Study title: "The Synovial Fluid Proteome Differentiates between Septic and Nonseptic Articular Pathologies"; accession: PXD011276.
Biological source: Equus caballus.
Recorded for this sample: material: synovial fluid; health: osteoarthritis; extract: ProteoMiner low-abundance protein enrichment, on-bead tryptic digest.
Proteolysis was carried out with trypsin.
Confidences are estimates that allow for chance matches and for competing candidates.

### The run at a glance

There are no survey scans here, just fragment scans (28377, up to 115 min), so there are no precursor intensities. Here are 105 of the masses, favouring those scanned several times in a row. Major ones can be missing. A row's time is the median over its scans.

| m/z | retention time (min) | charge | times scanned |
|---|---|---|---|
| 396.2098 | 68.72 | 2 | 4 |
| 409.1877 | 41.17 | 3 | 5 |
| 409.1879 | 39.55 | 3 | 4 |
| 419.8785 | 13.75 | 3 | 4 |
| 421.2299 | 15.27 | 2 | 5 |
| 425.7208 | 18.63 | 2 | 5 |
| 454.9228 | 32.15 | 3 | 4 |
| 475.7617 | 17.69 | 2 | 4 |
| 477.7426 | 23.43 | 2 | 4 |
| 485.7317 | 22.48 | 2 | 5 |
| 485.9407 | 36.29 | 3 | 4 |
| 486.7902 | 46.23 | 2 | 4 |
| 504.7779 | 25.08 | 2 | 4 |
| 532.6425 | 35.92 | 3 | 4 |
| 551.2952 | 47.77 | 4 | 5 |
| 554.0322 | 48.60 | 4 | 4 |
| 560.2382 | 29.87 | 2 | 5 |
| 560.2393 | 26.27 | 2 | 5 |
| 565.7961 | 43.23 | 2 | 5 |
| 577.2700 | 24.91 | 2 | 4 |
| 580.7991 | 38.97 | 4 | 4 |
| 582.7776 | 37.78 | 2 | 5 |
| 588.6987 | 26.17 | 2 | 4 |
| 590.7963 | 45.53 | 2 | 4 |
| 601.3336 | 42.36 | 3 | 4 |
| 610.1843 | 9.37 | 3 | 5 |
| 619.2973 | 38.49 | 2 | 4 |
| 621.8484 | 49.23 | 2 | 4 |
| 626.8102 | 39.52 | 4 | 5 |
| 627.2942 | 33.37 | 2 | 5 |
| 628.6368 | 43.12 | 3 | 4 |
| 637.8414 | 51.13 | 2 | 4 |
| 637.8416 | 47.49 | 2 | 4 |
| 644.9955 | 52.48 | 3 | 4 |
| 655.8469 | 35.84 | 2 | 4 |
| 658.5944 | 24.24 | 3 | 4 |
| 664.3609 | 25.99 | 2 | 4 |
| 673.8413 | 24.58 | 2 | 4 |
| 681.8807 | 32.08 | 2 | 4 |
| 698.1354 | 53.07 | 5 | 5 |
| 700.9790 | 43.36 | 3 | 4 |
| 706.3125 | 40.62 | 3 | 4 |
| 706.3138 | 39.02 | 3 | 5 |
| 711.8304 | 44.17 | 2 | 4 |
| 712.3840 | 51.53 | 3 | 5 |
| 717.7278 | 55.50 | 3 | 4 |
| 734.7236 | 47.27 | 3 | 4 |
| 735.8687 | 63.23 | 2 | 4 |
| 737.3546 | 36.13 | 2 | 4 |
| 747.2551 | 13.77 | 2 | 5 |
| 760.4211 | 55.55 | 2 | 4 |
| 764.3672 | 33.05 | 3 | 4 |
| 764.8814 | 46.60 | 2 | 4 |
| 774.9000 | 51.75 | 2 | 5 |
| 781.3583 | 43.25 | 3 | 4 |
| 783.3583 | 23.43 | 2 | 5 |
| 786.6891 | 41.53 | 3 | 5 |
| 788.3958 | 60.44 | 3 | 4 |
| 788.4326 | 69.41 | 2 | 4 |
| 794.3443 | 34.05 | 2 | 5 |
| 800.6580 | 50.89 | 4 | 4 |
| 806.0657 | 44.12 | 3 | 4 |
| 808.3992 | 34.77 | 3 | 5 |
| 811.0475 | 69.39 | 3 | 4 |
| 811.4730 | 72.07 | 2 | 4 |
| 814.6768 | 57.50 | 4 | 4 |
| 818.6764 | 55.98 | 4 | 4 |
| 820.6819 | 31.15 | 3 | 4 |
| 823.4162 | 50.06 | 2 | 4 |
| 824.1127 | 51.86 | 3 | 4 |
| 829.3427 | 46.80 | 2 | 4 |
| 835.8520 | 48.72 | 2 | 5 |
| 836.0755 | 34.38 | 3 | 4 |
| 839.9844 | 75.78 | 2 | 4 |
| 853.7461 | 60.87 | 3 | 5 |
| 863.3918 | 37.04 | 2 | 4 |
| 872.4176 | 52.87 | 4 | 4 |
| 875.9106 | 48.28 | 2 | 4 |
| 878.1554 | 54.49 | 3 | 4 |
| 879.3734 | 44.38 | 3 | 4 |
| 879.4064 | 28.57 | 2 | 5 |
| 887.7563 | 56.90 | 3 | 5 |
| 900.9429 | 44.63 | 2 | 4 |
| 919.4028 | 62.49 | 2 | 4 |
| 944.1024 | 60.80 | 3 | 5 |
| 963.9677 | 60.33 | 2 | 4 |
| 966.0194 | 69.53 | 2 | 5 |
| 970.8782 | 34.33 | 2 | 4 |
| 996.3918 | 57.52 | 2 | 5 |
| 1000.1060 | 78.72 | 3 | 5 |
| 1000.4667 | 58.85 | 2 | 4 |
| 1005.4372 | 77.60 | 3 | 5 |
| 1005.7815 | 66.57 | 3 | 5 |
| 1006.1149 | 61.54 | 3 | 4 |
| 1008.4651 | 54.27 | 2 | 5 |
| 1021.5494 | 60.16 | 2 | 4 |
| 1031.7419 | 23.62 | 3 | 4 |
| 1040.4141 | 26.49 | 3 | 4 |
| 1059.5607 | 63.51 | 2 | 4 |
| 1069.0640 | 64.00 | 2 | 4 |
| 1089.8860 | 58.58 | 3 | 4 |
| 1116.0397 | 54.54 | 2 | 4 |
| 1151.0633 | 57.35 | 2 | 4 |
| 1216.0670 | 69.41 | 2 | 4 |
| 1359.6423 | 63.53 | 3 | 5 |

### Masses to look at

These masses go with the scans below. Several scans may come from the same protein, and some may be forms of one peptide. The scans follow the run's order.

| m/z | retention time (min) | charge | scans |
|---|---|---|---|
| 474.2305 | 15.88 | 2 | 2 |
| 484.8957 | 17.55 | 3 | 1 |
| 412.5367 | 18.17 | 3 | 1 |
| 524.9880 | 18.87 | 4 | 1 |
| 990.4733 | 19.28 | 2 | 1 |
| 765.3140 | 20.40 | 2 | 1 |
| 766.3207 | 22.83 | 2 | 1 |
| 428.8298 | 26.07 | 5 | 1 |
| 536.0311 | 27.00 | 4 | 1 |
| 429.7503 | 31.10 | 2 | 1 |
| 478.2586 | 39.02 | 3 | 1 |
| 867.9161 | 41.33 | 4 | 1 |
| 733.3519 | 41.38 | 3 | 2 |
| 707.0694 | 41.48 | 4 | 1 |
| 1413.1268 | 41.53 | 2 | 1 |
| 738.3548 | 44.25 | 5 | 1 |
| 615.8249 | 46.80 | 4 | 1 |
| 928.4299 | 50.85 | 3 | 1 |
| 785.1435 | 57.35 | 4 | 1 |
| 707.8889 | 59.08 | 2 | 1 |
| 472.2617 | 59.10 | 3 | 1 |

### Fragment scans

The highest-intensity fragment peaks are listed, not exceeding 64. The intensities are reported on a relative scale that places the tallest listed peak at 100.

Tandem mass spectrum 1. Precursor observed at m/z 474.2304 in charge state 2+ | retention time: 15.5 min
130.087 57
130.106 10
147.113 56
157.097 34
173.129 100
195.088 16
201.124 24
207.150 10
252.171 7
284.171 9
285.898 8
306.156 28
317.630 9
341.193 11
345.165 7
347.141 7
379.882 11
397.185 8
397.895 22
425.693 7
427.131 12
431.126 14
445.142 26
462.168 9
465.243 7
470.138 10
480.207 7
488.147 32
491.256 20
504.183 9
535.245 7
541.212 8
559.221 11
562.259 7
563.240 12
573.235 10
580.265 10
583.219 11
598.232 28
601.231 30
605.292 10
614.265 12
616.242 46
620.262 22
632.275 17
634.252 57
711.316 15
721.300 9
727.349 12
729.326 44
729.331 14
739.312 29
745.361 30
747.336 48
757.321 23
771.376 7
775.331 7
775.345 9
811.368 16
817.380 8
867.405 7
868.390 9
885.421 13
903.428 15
Top hit: TVIGPDGHK with an aluminium ion in place of three protons (+23.958 Da); the site is not settled
Conf.: probable
Other contenders: none in contention
Ions assigned: 147.11 y1+; 284.17 y2+; 341.19 y3+; 634.25 y6+; 317.63 y6++; 747.34 y7+; 201.12 b2+; 130.09 y1-NH3+; 462.17 y4-H2O+; 559.22 y5-H2O+; 616.24 y6-H2O+; 729.33 y7-H2O+; 173.13 a2+; 431.13 internal-PD(+23.96)GH

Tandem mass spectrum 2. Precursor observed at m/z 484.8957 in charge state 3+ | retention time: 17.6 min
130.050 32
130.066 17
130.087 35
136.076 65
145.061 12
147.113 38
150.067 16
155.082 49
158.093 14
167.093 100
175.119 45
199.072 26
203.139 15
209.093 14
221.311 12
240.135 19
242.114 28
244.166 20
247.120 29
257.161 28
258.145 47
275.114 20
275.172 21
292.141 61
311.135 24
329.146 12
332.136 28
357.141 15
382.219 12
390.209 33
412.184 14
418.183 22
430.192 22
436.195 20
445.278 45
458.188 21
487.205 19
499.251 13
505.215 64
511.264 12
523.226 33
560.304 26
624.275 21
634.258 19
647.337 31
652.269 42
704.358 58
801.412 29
Top hit: H(+57.02)PGSSEPGSDGLQK
Conf.: possible
Other contenders: (+57.02)-HPGSSEPGSDGLQK (unlikely)
The peaks do not settle the modification site.
Ions assigned for the leading candidate: 147.11 y1+; 275.17 y2+; 445.28 y4+; 560.30 y5+; 647.34 y6+; 704.36 y7+; 801.41 y8+; 292.14 b2+; 436.20 b4+; 523.23 b5+; 652.27 b6+; 130.09 y1-NH3+; 257.16 y2-H2O+; 258.15 y2-NH3+; 418.18 b4-H2O+; 505.22 b5-H2O+; 634.26 b6-H2O+; 167.09 a1+; 624.28 a6+; 145.06 internal-GS; 155.08 internal-PG; 242.11 internal-PGS; 329.15 internal-PGSS; 357.14 internal-PGSD; 458.19 internal-PGSSE

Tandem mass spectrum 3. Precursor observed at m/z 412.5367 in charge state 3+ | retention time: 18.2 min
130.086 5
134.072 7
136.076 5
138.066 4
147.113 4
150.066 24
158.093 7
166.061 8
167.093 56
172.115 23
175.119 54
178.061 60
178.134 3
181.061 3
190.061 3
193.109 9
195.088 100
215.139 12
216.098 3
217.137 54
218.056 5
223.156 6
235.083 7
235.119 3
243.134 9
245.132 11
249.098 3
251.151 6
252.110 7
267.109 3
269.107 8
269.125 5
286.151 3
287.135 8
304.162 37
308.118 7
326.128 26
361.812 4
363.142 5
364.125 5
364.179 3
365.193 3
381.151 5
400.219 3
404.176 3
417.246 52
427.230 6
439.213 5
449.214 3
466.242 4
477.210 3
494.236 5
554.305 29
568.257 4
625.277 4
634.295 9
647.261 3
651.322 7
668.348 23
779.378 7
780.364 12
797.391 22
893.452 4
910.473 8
Top hit: GHMLENHIER
Conf.: confident
Other contenders: none in contention
Ions assigned: 175.12 y1+; 304.16 y2+; 417.25 y3+; 554.31 y4+; 668.35 y5+; 797.39 y6+; 910.47 y7+; 195.09 b2+; 326.13 b3+; 439.21 b4+; 568.26 b5+; 158.09 y1-NH3+; 286.15 y2-H2O+; 287.14 y2-NH3+; 400.22 y3-NH3+; 651.32 y5-NH3+; 779.38 y6-H2O+; 780.36 y6-NH3+; 893.45 y7-NH3+; 308.12 b3-H2O+; 167.09 a2+; 215.14 internal-LE-CO; 217.14 internal-ML-CO; 223.16 internal-HI-CO; 243.13 internal-LE; 245.13 internal-ML; 251.15 internal-HI; 252.11 internal-NH; 269.11 internal-HM; 363.14 internal-ENH-H2O; 365.19 internal-NHI; 381.15 internal-ENH; 494.24 internal-LENH

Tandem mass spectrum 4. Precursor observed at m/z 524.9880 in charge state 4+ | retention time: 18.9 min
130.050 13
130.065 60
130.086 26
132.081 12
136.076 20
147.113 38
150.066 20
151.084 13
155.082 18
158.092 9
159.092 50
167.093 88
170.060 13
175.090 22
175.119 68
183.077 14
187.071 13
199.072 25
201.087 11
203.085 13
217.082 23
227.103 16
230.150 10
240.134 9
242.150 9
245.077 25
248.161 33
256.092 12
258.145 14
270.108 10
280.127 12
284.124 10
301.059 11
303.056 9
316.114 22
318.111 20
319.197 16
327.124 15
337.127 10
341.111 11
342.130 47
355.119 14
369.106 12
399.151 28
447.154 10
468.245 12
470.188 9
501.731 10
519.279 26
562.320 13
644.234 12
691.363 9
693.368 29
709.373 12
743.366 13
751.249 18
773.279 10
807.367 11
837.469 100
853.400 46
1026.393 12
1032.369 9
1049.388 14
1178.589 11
Top hit: MADEAGSEAGPEDPRGAHATK
Conf.: probable
Other contenders: none in contention
Ions assigned: 147.11 y1+; 248.16 y2+; 319.20 y3+; 837.47 y8+; 1178.59 y11+; 203.09 b2+; 318.11 b3+; 447.15 b4+; 130.09 y1-NH3+; 230.15 y2-H2O+; 644.23 b7-H2O+; 773.28 b8-H2O+; 175.09 a2+; 284.12 internal-GPE; 316.11 internal-ADE; 342.13 internal-PED; 399.15 internal-GPED; 519.28 internal-PRGAH

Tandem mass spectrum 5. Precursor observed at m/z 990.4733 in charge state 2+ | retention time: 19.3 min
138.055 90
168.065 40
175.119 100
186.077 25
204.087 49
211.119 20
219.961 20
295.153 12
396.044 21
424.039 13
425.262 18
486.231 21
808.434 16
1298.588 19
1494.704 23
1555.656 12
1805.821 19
Top hit: EEARPVPQGSC(+57.02)QSELHR
Conf.: probable
Other contenders: none in contention
Ions assigned: 175.12 y1+; 425.26 y3+; 1298.59 y11+; 1494.70 y13+; 486.23 b4+; 1805.82 b16+; 295.15 y2-NH3+

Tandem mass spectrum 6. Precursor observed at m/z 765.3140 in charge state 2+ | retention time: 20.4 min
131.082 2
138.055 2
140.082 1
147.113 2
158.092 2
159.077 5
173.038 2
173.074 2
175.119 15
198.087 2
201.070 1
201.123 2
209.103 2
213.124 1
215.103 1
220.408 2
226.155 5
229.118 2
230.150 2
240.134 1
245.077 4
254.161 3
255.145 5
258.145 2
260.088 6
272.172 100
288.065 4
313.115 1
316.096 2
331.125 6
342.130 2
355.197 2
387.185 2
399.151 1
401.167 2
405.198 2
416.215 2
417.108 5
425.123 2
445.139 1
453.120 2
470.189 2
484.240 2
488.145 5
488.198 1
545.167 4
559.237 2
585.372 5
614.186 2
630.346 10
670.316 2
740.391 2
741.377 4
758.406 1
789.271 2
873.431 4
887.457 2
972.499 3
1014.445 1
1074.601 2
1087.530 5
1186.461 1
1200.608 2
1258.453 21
Top hit: M(+15.99)AD(-18.01)EAGSEAGPEDPR
Conf.: likely
Other contenders: M(+15.99)ADE(-18.01)AGSEAGPEDPR (unlikely)
The peaks do not settle the modification site.
Ions assigned for the leading candidate: 175.12 y1+; 272.17 y2+; 670.32 y6+; 1014.45 y10+; 316.10 b3+; 445.14 b4+; 789.27 b8+; 1258.45 b13+; 158.09 y1-NH3+; 254.16 y2-H2O+; 255.15 y2-NH3+; 201.07 b2-H2O+; 245.08 internal-ED; 342.13 internal-PED; 399.15 internal-GPED

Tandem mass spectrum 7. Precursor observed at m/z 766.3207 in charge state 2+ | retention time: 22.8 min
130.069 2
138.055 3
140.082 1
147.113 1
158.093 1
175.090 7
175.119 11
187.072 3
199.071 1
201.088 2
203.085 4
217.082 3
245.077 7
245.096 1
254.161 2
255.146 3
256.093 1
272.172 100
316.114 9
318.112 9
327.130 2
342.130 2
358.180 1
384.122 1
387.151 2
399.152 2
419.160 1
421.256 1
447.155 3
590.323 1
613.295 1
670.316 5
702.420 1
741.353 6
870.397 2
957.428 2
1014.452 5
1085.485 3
Relative to scan 4, the neutral mass is about 565.30 Da lighter. Recurring here: scan 4's b2+, b3+ and b4+. Moved by the same mass: scan 4's y8+ to 272.17 (y2+ here), y11+ to 613.30 (y5+ here).
Top hit: MADEAGSEAGPEDPR
Conf.: confident
Other contenders: none in contention
Ions assigned: 175.12 y1+; 272.17 y2+; 613.30 y5+; 670.32 y6+; 741.35 y7+; 870.40 y8+; 957.43 y9+; 1014.45 y10+; 1085.49 y11+; 203.09 b2+; 318.11 b3+; 447.16 b4+; 158.09 y1-NH3+; 254.16 y2-H2O+; 255.15 y2-NH3+; 175.09 a2+; 419.16 a4+; 187.07 internal-AD; 199.07 internal-SE-H2O; 201.09 internal-EA; 217.08 internal-SE; 245.08 internal-DE; 316.11 internal-ADE; 342.13 internal-PED; 387.15 internal-ADEA; 399.15 internal-GPED

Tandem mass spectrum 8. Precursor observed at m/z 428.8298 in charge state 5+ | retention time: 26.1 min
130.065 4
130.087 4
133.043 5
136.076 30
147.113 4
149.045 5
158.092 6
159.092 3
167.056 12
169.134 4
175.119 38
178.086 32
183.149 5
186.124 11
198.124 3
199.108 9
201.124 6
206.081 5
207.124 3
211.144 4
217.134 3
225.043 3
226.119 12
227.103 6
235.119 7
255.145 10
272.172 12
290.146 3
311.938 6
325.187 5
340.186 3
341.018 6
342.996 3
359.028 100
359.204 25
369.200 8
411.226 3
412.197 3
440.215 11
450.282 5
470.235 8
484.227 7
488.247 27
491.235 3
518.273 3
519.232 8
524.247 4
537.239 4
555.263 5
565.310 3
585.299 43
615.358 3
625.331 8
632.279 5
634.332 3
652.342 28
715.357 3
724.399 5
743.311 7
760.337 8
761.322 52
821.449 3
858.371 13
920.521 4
Top hit: VGKPQVDPVPHGTGSVPESPR
Conf.: probable
Other contenders: none in contention
Ions assigned: 175.12 y1+; 272.17 y2+; 359.20 y3+; 488.25 y4+; 585.30 y5+; 724.40 b7+; 821.45 b8+; 411.23 b8++; 920.52 b9+; 158.09 y1-NH3+; 255.15 y2-NH3+; 470.24 y4-H2O+; 325.19 internal-PQV; 440.22 internal-PQVD; 537.24 internal-PHGTGS

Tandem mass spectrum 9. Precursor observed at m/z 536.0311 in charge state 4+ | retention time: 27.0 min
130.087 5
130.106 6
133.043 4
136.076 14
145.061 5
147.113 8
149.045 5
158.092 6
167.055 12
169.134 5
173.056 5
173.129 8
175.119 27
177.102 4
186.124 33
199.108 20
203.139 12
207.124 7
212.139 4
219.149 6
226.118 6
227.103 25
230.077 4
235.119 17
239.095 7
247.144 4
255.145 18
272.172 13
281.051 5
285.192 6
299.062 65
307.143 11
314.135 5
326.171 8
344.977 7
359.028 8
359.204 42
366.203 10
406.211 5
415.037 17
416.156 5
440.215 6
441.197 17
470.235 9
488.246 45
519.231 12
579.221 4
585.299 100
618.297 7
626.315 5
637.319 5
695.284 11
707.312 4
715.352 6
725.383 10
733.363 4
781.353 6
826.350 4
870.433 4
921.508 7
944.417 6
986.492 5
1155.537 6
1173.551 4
Against scan 8, this peptide measures about 0.98 Da heavier. Shared peaks include that scan's y1+, y2+, y3+, y4+ and y5+. Shifted by that mass: that scan's b7+ to 725.38, b9+ to 921.51.
Top hit: VGKPQ(+0.98)VDPVPHGTGSVPESPR
Conf.: probable
Other contenders: none in contention
Ions assigned: 175.12 y1+; 272.17 y2+; 359.20 y3+; 488.25 y4+; 585.30 y5+; 986.49 y10+; 285.19 b3+; 725.38 b7+; 921.51 b9+; 158.09 y1-NH3+; 255.15 y2-NH3+; 470.24 y4-H2O+; 247.14 b5-H2O++; 314.14 internal-PES; 326.17 internal-PQ(+0.98)V; 441.20 internal-PQ(+0.98)VD; 637.32 internal-PQ(+0.98)VDPV

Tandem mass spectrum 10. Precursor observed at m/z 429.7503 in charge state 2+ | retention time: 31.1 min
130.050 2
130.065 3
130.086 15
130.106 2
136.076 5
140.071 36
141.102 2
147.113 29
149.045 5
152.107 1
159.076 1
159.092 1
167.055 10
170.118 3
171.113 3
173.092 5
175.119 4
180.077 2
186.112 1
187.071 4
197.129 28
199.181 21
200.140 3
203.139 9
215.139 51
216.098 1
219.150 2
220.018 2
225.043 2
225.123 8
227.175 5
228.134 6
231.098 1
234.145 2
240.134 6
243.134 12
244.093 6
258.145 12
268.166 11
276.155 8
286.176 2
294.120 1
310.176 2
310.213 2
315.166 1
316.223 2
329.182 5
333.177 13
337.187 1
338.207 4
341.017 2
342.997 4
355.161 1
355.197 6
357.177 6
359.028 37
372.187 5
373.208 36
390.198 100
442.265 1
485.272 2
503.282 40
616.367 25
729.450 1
Top hit: ELLIGGEK
Conf.: confident
Other contenders: none in contention
Ions assigned: 147.11 y1+; 276.16 y2+; 333.18 y3+; 390.20 y4+; 503.28 y5+; 616.37 y6+; 729.45 y7+; 243.13 b2+; 130.09 y1-NH3+; 258.15 y2-H2O+; 315.17 y3-H2O+; 372.19 y4-H2O+; 485.27 y5-H2O+; 225.12 b2-H2O+; 338.21 b3-H2O+; 215.14 a2+; 159.08 internal-GE-CO; 171.11 internal-IG; 187.07 internal-GE; 199.18 internal-LL-CO; 227.18 internal-LL; 228.13 internal-IGG; 244.09 internal-GGE; 357.18 internal-IGGE

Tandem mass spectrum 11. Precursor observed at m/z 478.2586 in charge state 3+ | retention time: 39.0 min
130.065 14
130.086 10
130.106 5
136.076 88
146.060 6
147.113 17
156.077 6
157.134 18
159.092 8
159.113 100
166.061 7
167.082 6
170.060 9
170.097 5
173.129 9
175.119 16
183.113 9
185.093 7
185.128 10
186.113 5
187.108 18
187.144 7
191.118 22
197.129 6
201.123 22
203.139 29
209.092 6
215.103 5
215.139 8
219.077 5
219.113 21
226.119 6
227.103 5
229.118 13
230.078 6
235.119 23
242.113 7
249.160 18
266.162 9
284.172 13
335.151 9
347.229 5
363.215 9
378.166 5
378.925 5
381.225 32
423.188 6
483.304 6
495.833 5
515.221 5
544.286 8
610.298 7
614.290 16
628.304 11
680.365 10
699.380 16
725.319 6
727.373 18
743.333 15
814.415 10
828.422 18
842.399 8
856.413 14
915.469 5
Top hit: SVFALTNGVYPHK
Conf.: confident
Other contenders: none in contention
Ions assigned: 147.11 y1+; 284.17 y2+; 381.23 y3+; 191.12 y3++; 544.29 y4+; 814.42 y7+; 915.47 y8+; 187.11 b2+; 130.09 y1-NH3+; 266.16 y2-H2O+; 363.22 y3-H2O+; 159.11 a2+; 136.08 immonium Y

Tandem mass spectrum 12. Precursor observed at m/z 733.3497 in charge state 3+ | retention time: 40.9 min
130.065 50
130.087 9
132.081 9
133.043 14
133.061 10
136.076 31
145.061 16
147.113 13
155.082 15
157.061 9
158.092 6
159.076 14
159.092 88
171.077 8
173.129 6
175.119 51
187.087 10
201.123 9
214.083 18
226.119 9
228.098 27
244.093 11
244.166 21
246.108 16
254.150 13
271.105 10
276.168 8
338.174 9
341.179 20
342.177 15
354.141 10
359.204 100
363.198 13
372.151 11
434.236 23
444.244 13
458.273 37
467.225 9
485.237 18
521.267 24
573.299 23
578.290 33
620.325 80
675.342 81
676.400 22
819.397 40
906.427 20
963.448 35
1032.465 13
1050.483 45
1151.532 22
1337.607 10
Top hit: GSSGTLSASIWTSGSSGPGSASTR
Conf.: confident
Other contenders: none in contention
Ions assigned: 175.12 y1+; 276.17 y2+; 363.20 y3+; 434.24 y4+; 521.27 y5+; 578.29 y6+; 675.34 y7+; 338.17 y7++; 819.40 y9+; 906.43 y10+; 963.45 y11+; 1050.48 y12+; 1151.53 y13+; 1337.61 y14+; 145.06 b2+; 158.09 y1-NH3+; 1032.47 y12-H2O+; 214.08 b3-H2O+; 271.11 b4-H2O+; 372.15 b5-H2O+; 485.24 b6-H2O+; 155.08 internal-GP; 159.08 internal-GT; 173.13 internal-LS-CO; 201.12 internal-LS; 228.10 internal-SGT-H2O; 246.11 internal-SGT; 159.09 immonium W

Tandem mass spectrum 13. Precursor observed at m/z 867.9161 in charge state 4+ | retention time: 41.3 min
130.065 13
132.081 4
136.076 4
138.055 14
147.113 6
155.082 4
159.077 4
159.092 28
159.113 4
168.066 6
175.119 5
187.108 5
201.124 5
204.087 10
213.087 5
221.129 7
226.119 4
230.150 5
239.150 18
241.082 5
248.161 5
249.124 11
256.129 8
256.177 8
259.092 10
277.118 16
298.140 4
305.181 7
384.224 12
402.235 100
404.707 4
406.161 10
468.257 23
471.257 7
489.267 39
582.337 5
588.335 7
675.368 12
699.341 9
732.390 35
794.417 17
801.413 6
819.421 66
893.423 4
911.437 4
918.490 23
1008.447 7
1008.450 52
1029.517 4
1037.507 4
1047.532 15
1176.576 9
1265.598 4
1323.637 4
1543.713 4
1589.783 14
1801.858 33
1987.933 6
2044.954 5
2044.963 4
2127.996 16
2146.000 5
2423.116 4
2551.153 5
Top hit: VRPDSSGHGN(+0.98)TRPINPDWGTFEEVSGSVSPGTK
Conf.: likely
Other contenders: VRPDSSGHGNTR(+0.98)PINPDWGTFEEVSGSVSPGTK (unlikely)
The peaks do not settle the modification site.
Ions assigned for the leading candidate: 147.11 y1+; 248.16 y2+; 305.18 y3+; 402.24 y4+; 489.27 y5+; 588.34 y6+; 675.37 y7+; 732.39 y8+; 819.42 y9+; 918.49 y10+; 1047.53 y11+; 1176.58 y12+; 1323.64 y13+; 256.18 b2+; 468.26 b4+; 699.34 b7+; 893.42 b9+; 1008.45 b10+; 1265.60 b12+; 1589.78 b15+; 1801.86 b17+; 1987.93 b18+; 2044.95 b19+; 2146.00 b20+; 2551.15 b23+; 230.15 y2-H2O+; 384.22 y4-H2O+; 471.26 y5-H2O+; 801.41 y9-H2O+; 1029.52 y11-H2O+; 239.15 b2-NH3+; 226.12 b4-NH3++; 2128.00 b20-H2O+; 155.08 internal-PG; 159.08 internal-GT; 159.11 internal-VS-CO; 187.11 internal-VS; 213.09 internal-PD; 221.13 internal-TF-CO; 241.08 internal-EE-H2O; 249.12 internal-TF; 256.13 internal-PGT; 259.09 internal-EE; 277.12 internal-FE; 406.16 internal-FEE; 159.09 immonium W

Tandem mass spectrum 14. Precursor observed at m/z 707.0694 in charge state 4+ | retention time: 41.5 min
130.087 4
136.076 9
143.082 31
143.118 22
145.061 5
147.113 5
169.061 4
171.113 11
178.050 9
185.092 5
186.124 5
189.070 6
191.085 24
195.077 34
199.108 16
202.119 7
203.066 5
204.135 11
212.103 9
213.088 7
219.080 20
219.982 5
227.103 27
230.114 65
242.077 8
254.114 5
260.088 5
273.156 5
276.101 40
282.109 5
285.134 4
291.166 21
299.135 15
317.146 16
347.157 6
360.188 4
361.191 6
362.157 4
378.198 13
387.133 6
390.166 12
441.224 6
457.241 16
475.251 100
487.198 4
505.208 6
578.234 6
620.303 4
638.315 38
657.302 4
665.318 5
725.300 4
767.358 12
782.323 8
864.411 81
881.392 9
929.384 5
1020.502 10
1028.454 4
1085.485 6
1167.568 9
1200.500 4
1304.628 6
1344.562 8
Top hit: TQSMGLGSDGFTDSHHFGVPEYPSSGK
Conf.: confident
Other contenders: none in contention
Ions assigned: 147.11 y1+; 204.14 y2+; 291.17 y3+; 378.20 y4+; 475.25 y5+; 638.32 y6+; 767.36 y7+; 864.41 y8+; 1020.50 y10+; 1167.57 y11+; 1304.63 y12+; 230.11 b2+; 317.15 b3+; 505.21 b5+; 130.09 y1-NH3+; 186.12 y2-H2O+; 273.16 y3-H2O+; 360.19 y4-H2O+; 457.24 y5-H2O+; 620.30 y6-H2O+; 212.10 b2-H2O+; 213.09 b2-NH3+; 299.14 b3-H2O+; 487.20 b5-H2O+; 657.30 b7-H2O+; 202.12 a2+; 143.12 internal-GL-CO; 145.06 internal-GS; 171.11 internal-GL; 185.09 internal-PS; 189.07 internal-MG; 191.09 internal-SM-CO; 199.11 internal-PE-CO; 203.07 internal-SD; 219.08 internal-SM; 227.10 internal-PE; 242.08 internal-GSD-H2O; 260.09 internal-GSD; 276.10 internal-SMG; 285.13 internal-HF; 362.16 internal-SHH; 390.17 internal-PEY; 441.22 internal-HFGV; 136.08 immonium Y

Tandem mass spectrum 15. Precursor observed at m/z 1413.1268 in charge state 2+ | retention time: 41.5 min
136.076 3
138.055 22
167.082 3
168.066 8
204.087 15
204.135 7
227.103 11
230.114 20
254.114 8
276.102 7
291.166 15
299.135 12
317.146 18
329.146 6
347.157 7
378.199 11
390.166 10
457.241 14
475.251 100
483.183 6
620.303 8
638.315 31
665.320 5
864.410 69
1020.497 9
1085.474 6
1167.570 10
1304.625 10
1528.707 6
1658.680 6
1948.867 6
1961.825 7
The same neutral mass as scan 14, in a different charge state and at about the same time. Recurring here: scan 14's y3+, y4+, y5+, y6+, y8+, y10+, y11+ and y12+.
Top hit: TQSMGLGSDGFTDSHHFGVPEYPSSGK
Conf.: confident
Other contenders: none in contention
Ions assigned: 204.14 y2+; 291.17 y3+; 378.20 y4+; 475.25 y5+; 638.32 y6+; 864.41 y8+; 1020.50 y10+; 1167.57 y11+; 1304.63 y12+; 1528.71 y14+; 1948.87 y18+; 230.11 b2+; 317.15 b3+; 1658.68 b16+; 457.24 y5-H2O+; 620.30 y6-H2O+; 299.14 b3-H2O+; 1085.47 b21-H2O++; 227.10 internal-PE; 276.10 internal-SMG; 329.15 internal-PSSG; 390.17 internal-PEY; 136.08 immonium Y

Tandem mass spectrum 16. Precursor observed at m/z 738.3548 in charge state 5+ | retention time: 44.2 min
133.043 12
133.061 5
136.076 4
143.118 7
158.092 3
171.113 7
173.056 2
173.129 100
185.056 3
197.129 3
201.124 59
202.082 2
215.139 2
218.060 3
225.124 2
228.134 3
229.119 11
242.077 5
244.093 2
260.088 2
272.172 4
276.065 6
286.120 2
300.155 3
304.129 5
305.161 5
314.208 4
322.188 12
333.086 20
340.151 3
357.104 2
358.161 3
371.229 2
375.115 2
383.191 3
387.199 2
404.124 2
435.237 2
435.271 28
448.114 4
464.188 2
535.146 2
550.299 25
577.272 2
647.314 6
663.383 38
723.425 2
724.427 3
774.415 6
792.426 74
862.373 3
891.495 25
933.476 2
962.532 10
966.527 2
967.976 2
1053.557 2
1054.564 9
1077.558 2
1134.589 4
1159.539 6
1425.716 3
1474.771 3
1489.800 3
Top hit: TVIGPDGHKEVTKEVVNSEDGSDC(+57.02)GDAVELDLFR
Conf.: probable
Other contenders: none in contention
Ions assigned: 322.19 y2+; 435.27 y3+; 550.30 y4+; 663.38 y5+; 792.43 y6+; 891.50 y7+; 962.53 y8+; 1077.56 y9+; 1134.59 y10+; 201.12 b2+; 314.21 b3+; 371.23 b4+; 158.09 y1-NH3+; 305.16 y2-NH3+; 774.42 y6-H2O+; 173.13 a2+; 143.12 internal-IG-CO; 171.11 internal-IG; 173.06 internal-DG; 202.08 internal-NS; 218.06 internal-C(+57.02)G; 229.12 internal-EV; 242.08 internal-DGS-H2O; 244.09 internal-GDA; 260.09 internal-DGS; 276.07 internal-DC(+57.02); 300.16 internal-AVE; 333.09 internal-DC(+57.02)G; 340.15 internal-ELD-H2O; 358.16 internal-ELD; 375.12 internal-DGSD; 383.19 internal-IGPD; 404.12 internal-C(+57.02)GDA; 448.11 internal-DC(+57.02)GD; 133.04 immonium C(cam)

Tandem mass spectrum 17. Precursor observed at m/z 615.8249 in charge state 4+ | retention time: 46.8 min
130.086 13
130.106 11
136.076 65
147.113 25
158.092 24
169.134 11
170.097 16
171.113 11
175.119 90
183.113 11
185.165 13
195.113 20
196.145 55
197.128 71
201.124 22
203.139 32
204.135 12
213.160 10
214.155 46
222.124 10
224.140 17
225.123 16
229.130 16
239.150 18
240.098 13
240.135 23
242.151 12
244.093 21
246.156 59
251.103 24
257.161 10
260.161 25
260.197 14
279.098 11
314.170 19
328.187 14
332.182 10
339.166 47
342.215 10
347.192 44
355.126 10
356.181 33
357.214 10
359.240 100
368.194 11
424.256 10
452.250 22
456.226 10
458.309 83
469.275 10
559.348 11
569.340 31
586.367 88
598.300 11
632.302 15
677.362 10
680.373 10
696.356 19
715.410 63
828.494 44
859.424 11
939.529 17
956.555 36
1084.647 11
Top hit: QIDLKDYEDQQKQLEQVIAR
Conf.: confident
Other contenders: none in contention
Ions assigned: 175.12 y1+; 246.16 y2+; 359.24 y3+; 458.31 y4+; 586.37 y5+; 715.41 y6+; 828.49 y7+; 956.56 y8+; 1084.65 y9+; 242.15 b2+; 158.09 y1-NH3+; 229.13 y2-NH3+; 342.22 y3-NH3+; 569.34 y5-NH3+; 939.53 y8-NH3+; 224.14 b2-H2O+; 225.12 b2-NH3+; 339.17 b3-H2O+; 452.25 b4-H2O+; 696.36 b6-NH3+; 859.42 b7-NH3+; 214.16 a2+; 185.17 internal-VI-CO; 213.16 internal-VI; 244.09 internal-DQ; 251.10 internal-DY-CO; 257.16 internal-QK; 279.10 internal-DY; 357.21 internal-DLK; 136.08 immonium Y

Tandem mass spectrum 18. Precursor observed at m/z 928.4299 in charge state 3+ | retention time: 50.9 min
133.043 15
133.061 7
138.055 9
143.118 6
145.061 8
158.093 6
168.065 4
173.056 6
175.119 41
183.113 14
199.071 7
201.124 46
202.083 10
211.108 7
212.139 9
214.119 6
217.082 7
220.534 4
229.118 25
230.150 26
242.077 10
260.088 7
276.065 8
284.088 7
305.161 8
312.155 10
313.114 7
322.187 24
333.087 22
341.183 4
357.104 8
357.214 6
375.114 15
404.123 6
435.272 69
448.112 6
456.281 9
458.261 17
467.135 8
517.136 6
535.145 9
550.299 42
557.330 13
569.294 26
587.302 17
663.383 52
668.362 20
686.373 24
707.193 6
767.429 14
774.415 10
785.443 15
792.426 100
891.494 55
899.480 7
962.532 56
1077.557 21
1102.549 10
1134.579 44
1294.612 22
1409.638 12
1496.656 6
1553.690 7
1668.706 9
Compared with scan 16, the neutral mass is about 904.47 Da lighter. The peaks in common include that scan's y3+, y4+, y5+, y6+, y7+, y8+, y9+ and y10+.
Top hit: EVTKEVVNSEDGSDC(+57.02)GDAVELDLFR
Conf.: confident
Other contenders: none in contention
Ions assigned: 175.12 y1+; 322.19 y2+; 435.27 y3+; 550.30 y4+; 663.38 y5+; 792.43 y6+; 891.49 y7+; 962.53 y8+; 1077.56 y9+; 1134.58 y10+; 1294.61 y11+; 1409.64 y12+; 1496.66 y13+; 1553.69 y14+; 1668.71 y15+; 229.12 b2+; 458.26 b4+; 587.30 b5+; 686.37 b6+; 785.44 b7+; 899.48 b8+; 158.09 y1-NH3+; 305.16 y2-NH3+; 774.42 y6-H2O+; 211.11 b2-H2O+; 312.16 b3-H2O+; 569.29 b5-H2O+; 668.36 b6-H2O+; 767.43 b7-H2O+; 201.12 a2+; 145.06 internal-GS; 173.06 internal-DG; 199.07 internal-SE-H2O; 202.08 internal-NS; 212.14 internal-TK-H2O; 214.12 internal-VN; 217.08 internal-SE; 230.15 internal-TK; 242.08 internal-DGS-H2O; 260.09 internal-DGS; 276.07 internal-DC(+57.02); 333.09 internal-DC(+57.02)G; 357.21 internal-KEV; 375.11 internal-DGSD; 404.12 internal-C(+57.02)GDA; 448.11 internal-DC(+57.02)GD; 456.28 internal-KEVV; 133.04 immonium C(cam)

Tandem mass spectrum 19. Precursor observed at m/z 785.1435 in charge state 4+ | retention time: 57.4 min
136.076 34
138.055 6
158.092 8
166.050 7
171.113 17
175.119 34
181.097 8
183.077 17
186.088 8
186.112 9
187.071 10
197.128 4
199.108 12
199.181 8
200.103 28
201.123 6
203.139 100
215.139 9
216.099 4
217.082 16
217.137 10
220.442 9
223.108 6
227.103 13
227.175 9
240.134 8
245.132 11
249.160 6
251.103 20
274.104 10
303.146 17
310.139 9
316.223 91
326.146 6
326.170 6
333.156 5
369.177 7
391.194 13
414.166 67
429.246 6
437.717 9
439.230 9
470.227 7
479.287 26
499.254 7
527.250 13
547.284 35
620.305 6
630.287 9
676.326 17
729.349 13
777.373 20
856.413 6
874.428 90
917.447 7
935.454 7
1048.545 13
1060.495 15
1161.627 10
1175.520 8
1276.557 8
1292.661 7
Top hit: AQGSLPEVSNHASILIMLTDGEPTEGVTDR
Conf.: probable
Other contenders: none in contention
Ions assigned: 175.12 y1+; 391.19 y3+; 547.28 y5+; 676.33 y6+; 777.37 y7+; 874.43 y8+; 437.72 y8++; 1060.50 y10+; 1175.52 y11+; 1276.56 y12+; 200.10 b2+; 158.09 y1-NH3+; 856.41 y8-H2O+; 183.08 b2-NH3+; 326.15 b4-H2O+; 439.23 b5-H2O+; 274.10 internal-TDG; 326.17 internal-PEV; 527.25 internal-PEVSN

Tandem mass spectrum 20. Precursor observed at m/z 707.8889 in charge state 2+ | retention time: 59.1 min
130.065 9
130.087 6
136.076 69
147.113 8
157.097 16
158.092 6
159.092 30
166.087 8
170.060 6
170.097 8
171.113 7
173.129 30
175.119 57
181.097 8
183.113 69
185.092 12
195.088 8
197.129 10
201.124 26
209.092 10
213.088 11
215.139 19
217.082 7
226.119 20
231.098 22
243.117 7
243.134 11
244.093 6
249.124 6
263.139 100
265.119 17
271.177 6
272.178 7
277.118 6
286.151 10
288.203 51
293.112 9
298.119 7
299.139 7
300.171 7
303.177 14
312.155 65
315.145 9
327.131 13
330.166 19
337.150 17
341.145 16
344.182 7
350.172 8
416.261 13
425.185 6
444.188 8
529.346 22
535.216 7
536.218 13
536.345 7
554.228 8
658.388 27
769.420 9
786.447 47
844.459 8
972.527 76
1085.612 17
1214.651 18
Top hit: VTEIWQELLQR
Conf.: confident
Other contenders: none in contention
Ions assigned: 175.12 y1+; 303.18 y2+; 416.26 y3+; 529.35 y4+; 658.39 y5+; 786.45 y6+; 972.53 y7+; 1085.61 y8+; 1214.65 y9+; 201.12 b2+; 330.17 b3+; 158.09 y1-NH3+; 286.15 y2-NH3+; 769.42 y6-NH3+; 183.11 b2-H2O+; 312.16 b3-H2O+; 173.13 a2+; 213.09 internal-TE-H2O; 215.14 internal-EI-CO; 231.10 internal-TE; 243.13 internal-EI; 272.18 internal-IW-CO; 300.17 internal-IW; 315.15 internal-WQ; 344.18 internal-TEI; 444.19 internal-WQE; 159.09 immonium W

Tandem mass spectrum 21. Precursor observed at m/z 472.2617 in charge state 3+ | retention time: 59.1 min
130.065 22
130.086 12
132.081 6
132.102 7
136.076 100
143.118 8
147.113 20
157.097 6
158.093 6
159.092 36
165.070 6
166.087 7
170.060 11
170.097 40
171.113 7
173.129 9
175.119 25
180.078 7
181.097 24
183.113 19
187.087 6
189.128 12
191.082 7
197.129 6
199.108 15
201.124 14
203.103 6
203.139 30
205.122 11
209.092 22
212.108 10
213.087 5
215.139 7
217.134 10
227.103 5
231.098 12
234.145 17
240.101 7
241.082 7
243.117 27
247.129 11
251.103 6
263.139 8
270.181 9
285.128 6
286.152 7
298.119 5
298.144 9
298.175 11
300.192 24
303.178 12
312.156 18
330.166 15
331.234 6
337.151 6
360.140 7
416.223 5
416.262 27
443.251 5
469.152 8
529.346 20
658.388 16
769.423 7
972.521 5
Same neutral mass as scan 20, in a different charge state and at about the same time. Recurring here: that scan's b2+, b3+, y1+, y2+, y3+, y4+, y5+ and y7+.
Top hit: VTEIWQELLQR
Conf.: confident
Other contenders: none in contention
Ions assigned: 175.12 y1+; 303.18 y2+; 416.26 y3+; 529.35 y4+; 658.39 y5+; 972.52 y7+; 201.12 b2+; 330.17 b3+; 443.25 b4+; 158.09 y1-NH3+; 286.15 y2-NH3+; 769.42 y6-NH3+; 183.11 b2-H2O+; 312.16 b3-H2O+; 173.13 a2+; 159.09 immonium W

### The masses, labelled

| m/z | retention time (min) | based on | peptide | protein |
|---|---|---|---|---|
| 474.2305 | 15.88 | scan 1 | TVIGPDGHK with an aluminium ion in place of three protons (+23.958 Da) (unlocalised) | FGA |
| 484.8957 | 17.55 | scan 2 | H(+57.02)PGSSEPGSDGLQK (only a guess) | FGA, if the peptide is right |
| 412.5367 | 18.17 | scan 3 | GHMLENHIER | ITIH1 |
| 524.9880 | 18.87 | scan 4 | MADEAGSEAGPEDPRGAHATK | FGA |
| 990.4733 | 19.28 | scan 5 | EEARPVPQGSC(+57.02)QSELHR | IGFBP4 |
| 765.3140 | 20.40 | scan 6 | M(+15.99)AD(-18.01)EAGSEAGPEDPR (uncertain) | FGA, if the peptide is right |
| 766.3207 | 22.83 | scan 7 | MADEAGSEAGPEDPR | FGA |
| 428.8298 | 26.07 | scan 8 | VGKPQVDPVPHGTGSVPESPR | FGA |
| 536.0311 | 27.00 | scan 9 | VGKPQ(+0.98)VDPVPHGTGSVPESPR | FGA |
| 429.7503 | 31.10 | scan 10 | ELLIGGEK | FGA |
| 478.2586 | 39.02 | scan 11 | SVFALTNGVYPHK | 60S ribosomal protein L6 (A0A9L0TLM5) |
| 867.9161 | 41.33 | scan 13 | VRPDSSGHGN(+0.98)TRPINPDWGTFEEVSGSVSPGTK (site uncertain) | FGA |
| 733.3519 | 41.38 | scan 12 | GSSGTLSASIWTSGSSGPGSASTR | FGA |
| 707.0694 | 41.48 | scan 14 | TQSMGLGSDGFTDSHHFGVPEYPSSGK | FGA |
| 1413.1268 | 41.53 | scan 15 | TQSMGLGSDGFTDSHHFGVPEYPSSGK | FGA |
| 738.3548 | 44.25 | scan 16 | TVIGPDGHKEVTKEVVNSEDGSDC(+57.02)GDAVELDLFR | FGA |
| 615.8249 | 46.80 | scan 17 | QIDLKDYEDQQKQLEQVIAR | FGA |
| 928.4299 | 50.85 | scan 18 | EVTKEVVNSEDGSDC(+57.02)GDAVELDLFR | FGA |
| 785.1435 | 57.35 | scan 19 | AQGSLPEVSNHASILIMLTDGEPTEGVTDR | ITIH1 |
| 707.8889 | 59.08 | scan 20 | VTEIWQELLQR | SOD3 |
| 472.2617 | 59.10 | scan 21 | VTEIWQELLQR | SOD3 |

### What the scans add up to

- Scans 1, 4, 7, 8, 9, 10, 12, 13, 14, 15, 16, 17 and 18: 11 peptides of Fibrinogen alpha chain (FGA, A0A3Q2HTG2). These scans cover residues 188-207, 264-284, 388-411, 499-531, 547-554, 574-607, 636-662 and 689-709 of its 733 residues. Scans 2 and 6 may belong here too.
- Scans 3 and 19: 2 peptides of Inter-alpha-trypsin inhibitor heavy chain H1 (ITIH1, A0A9L0S1S1). These scans cover residues 383-412 and 554-563 of its 908 residues.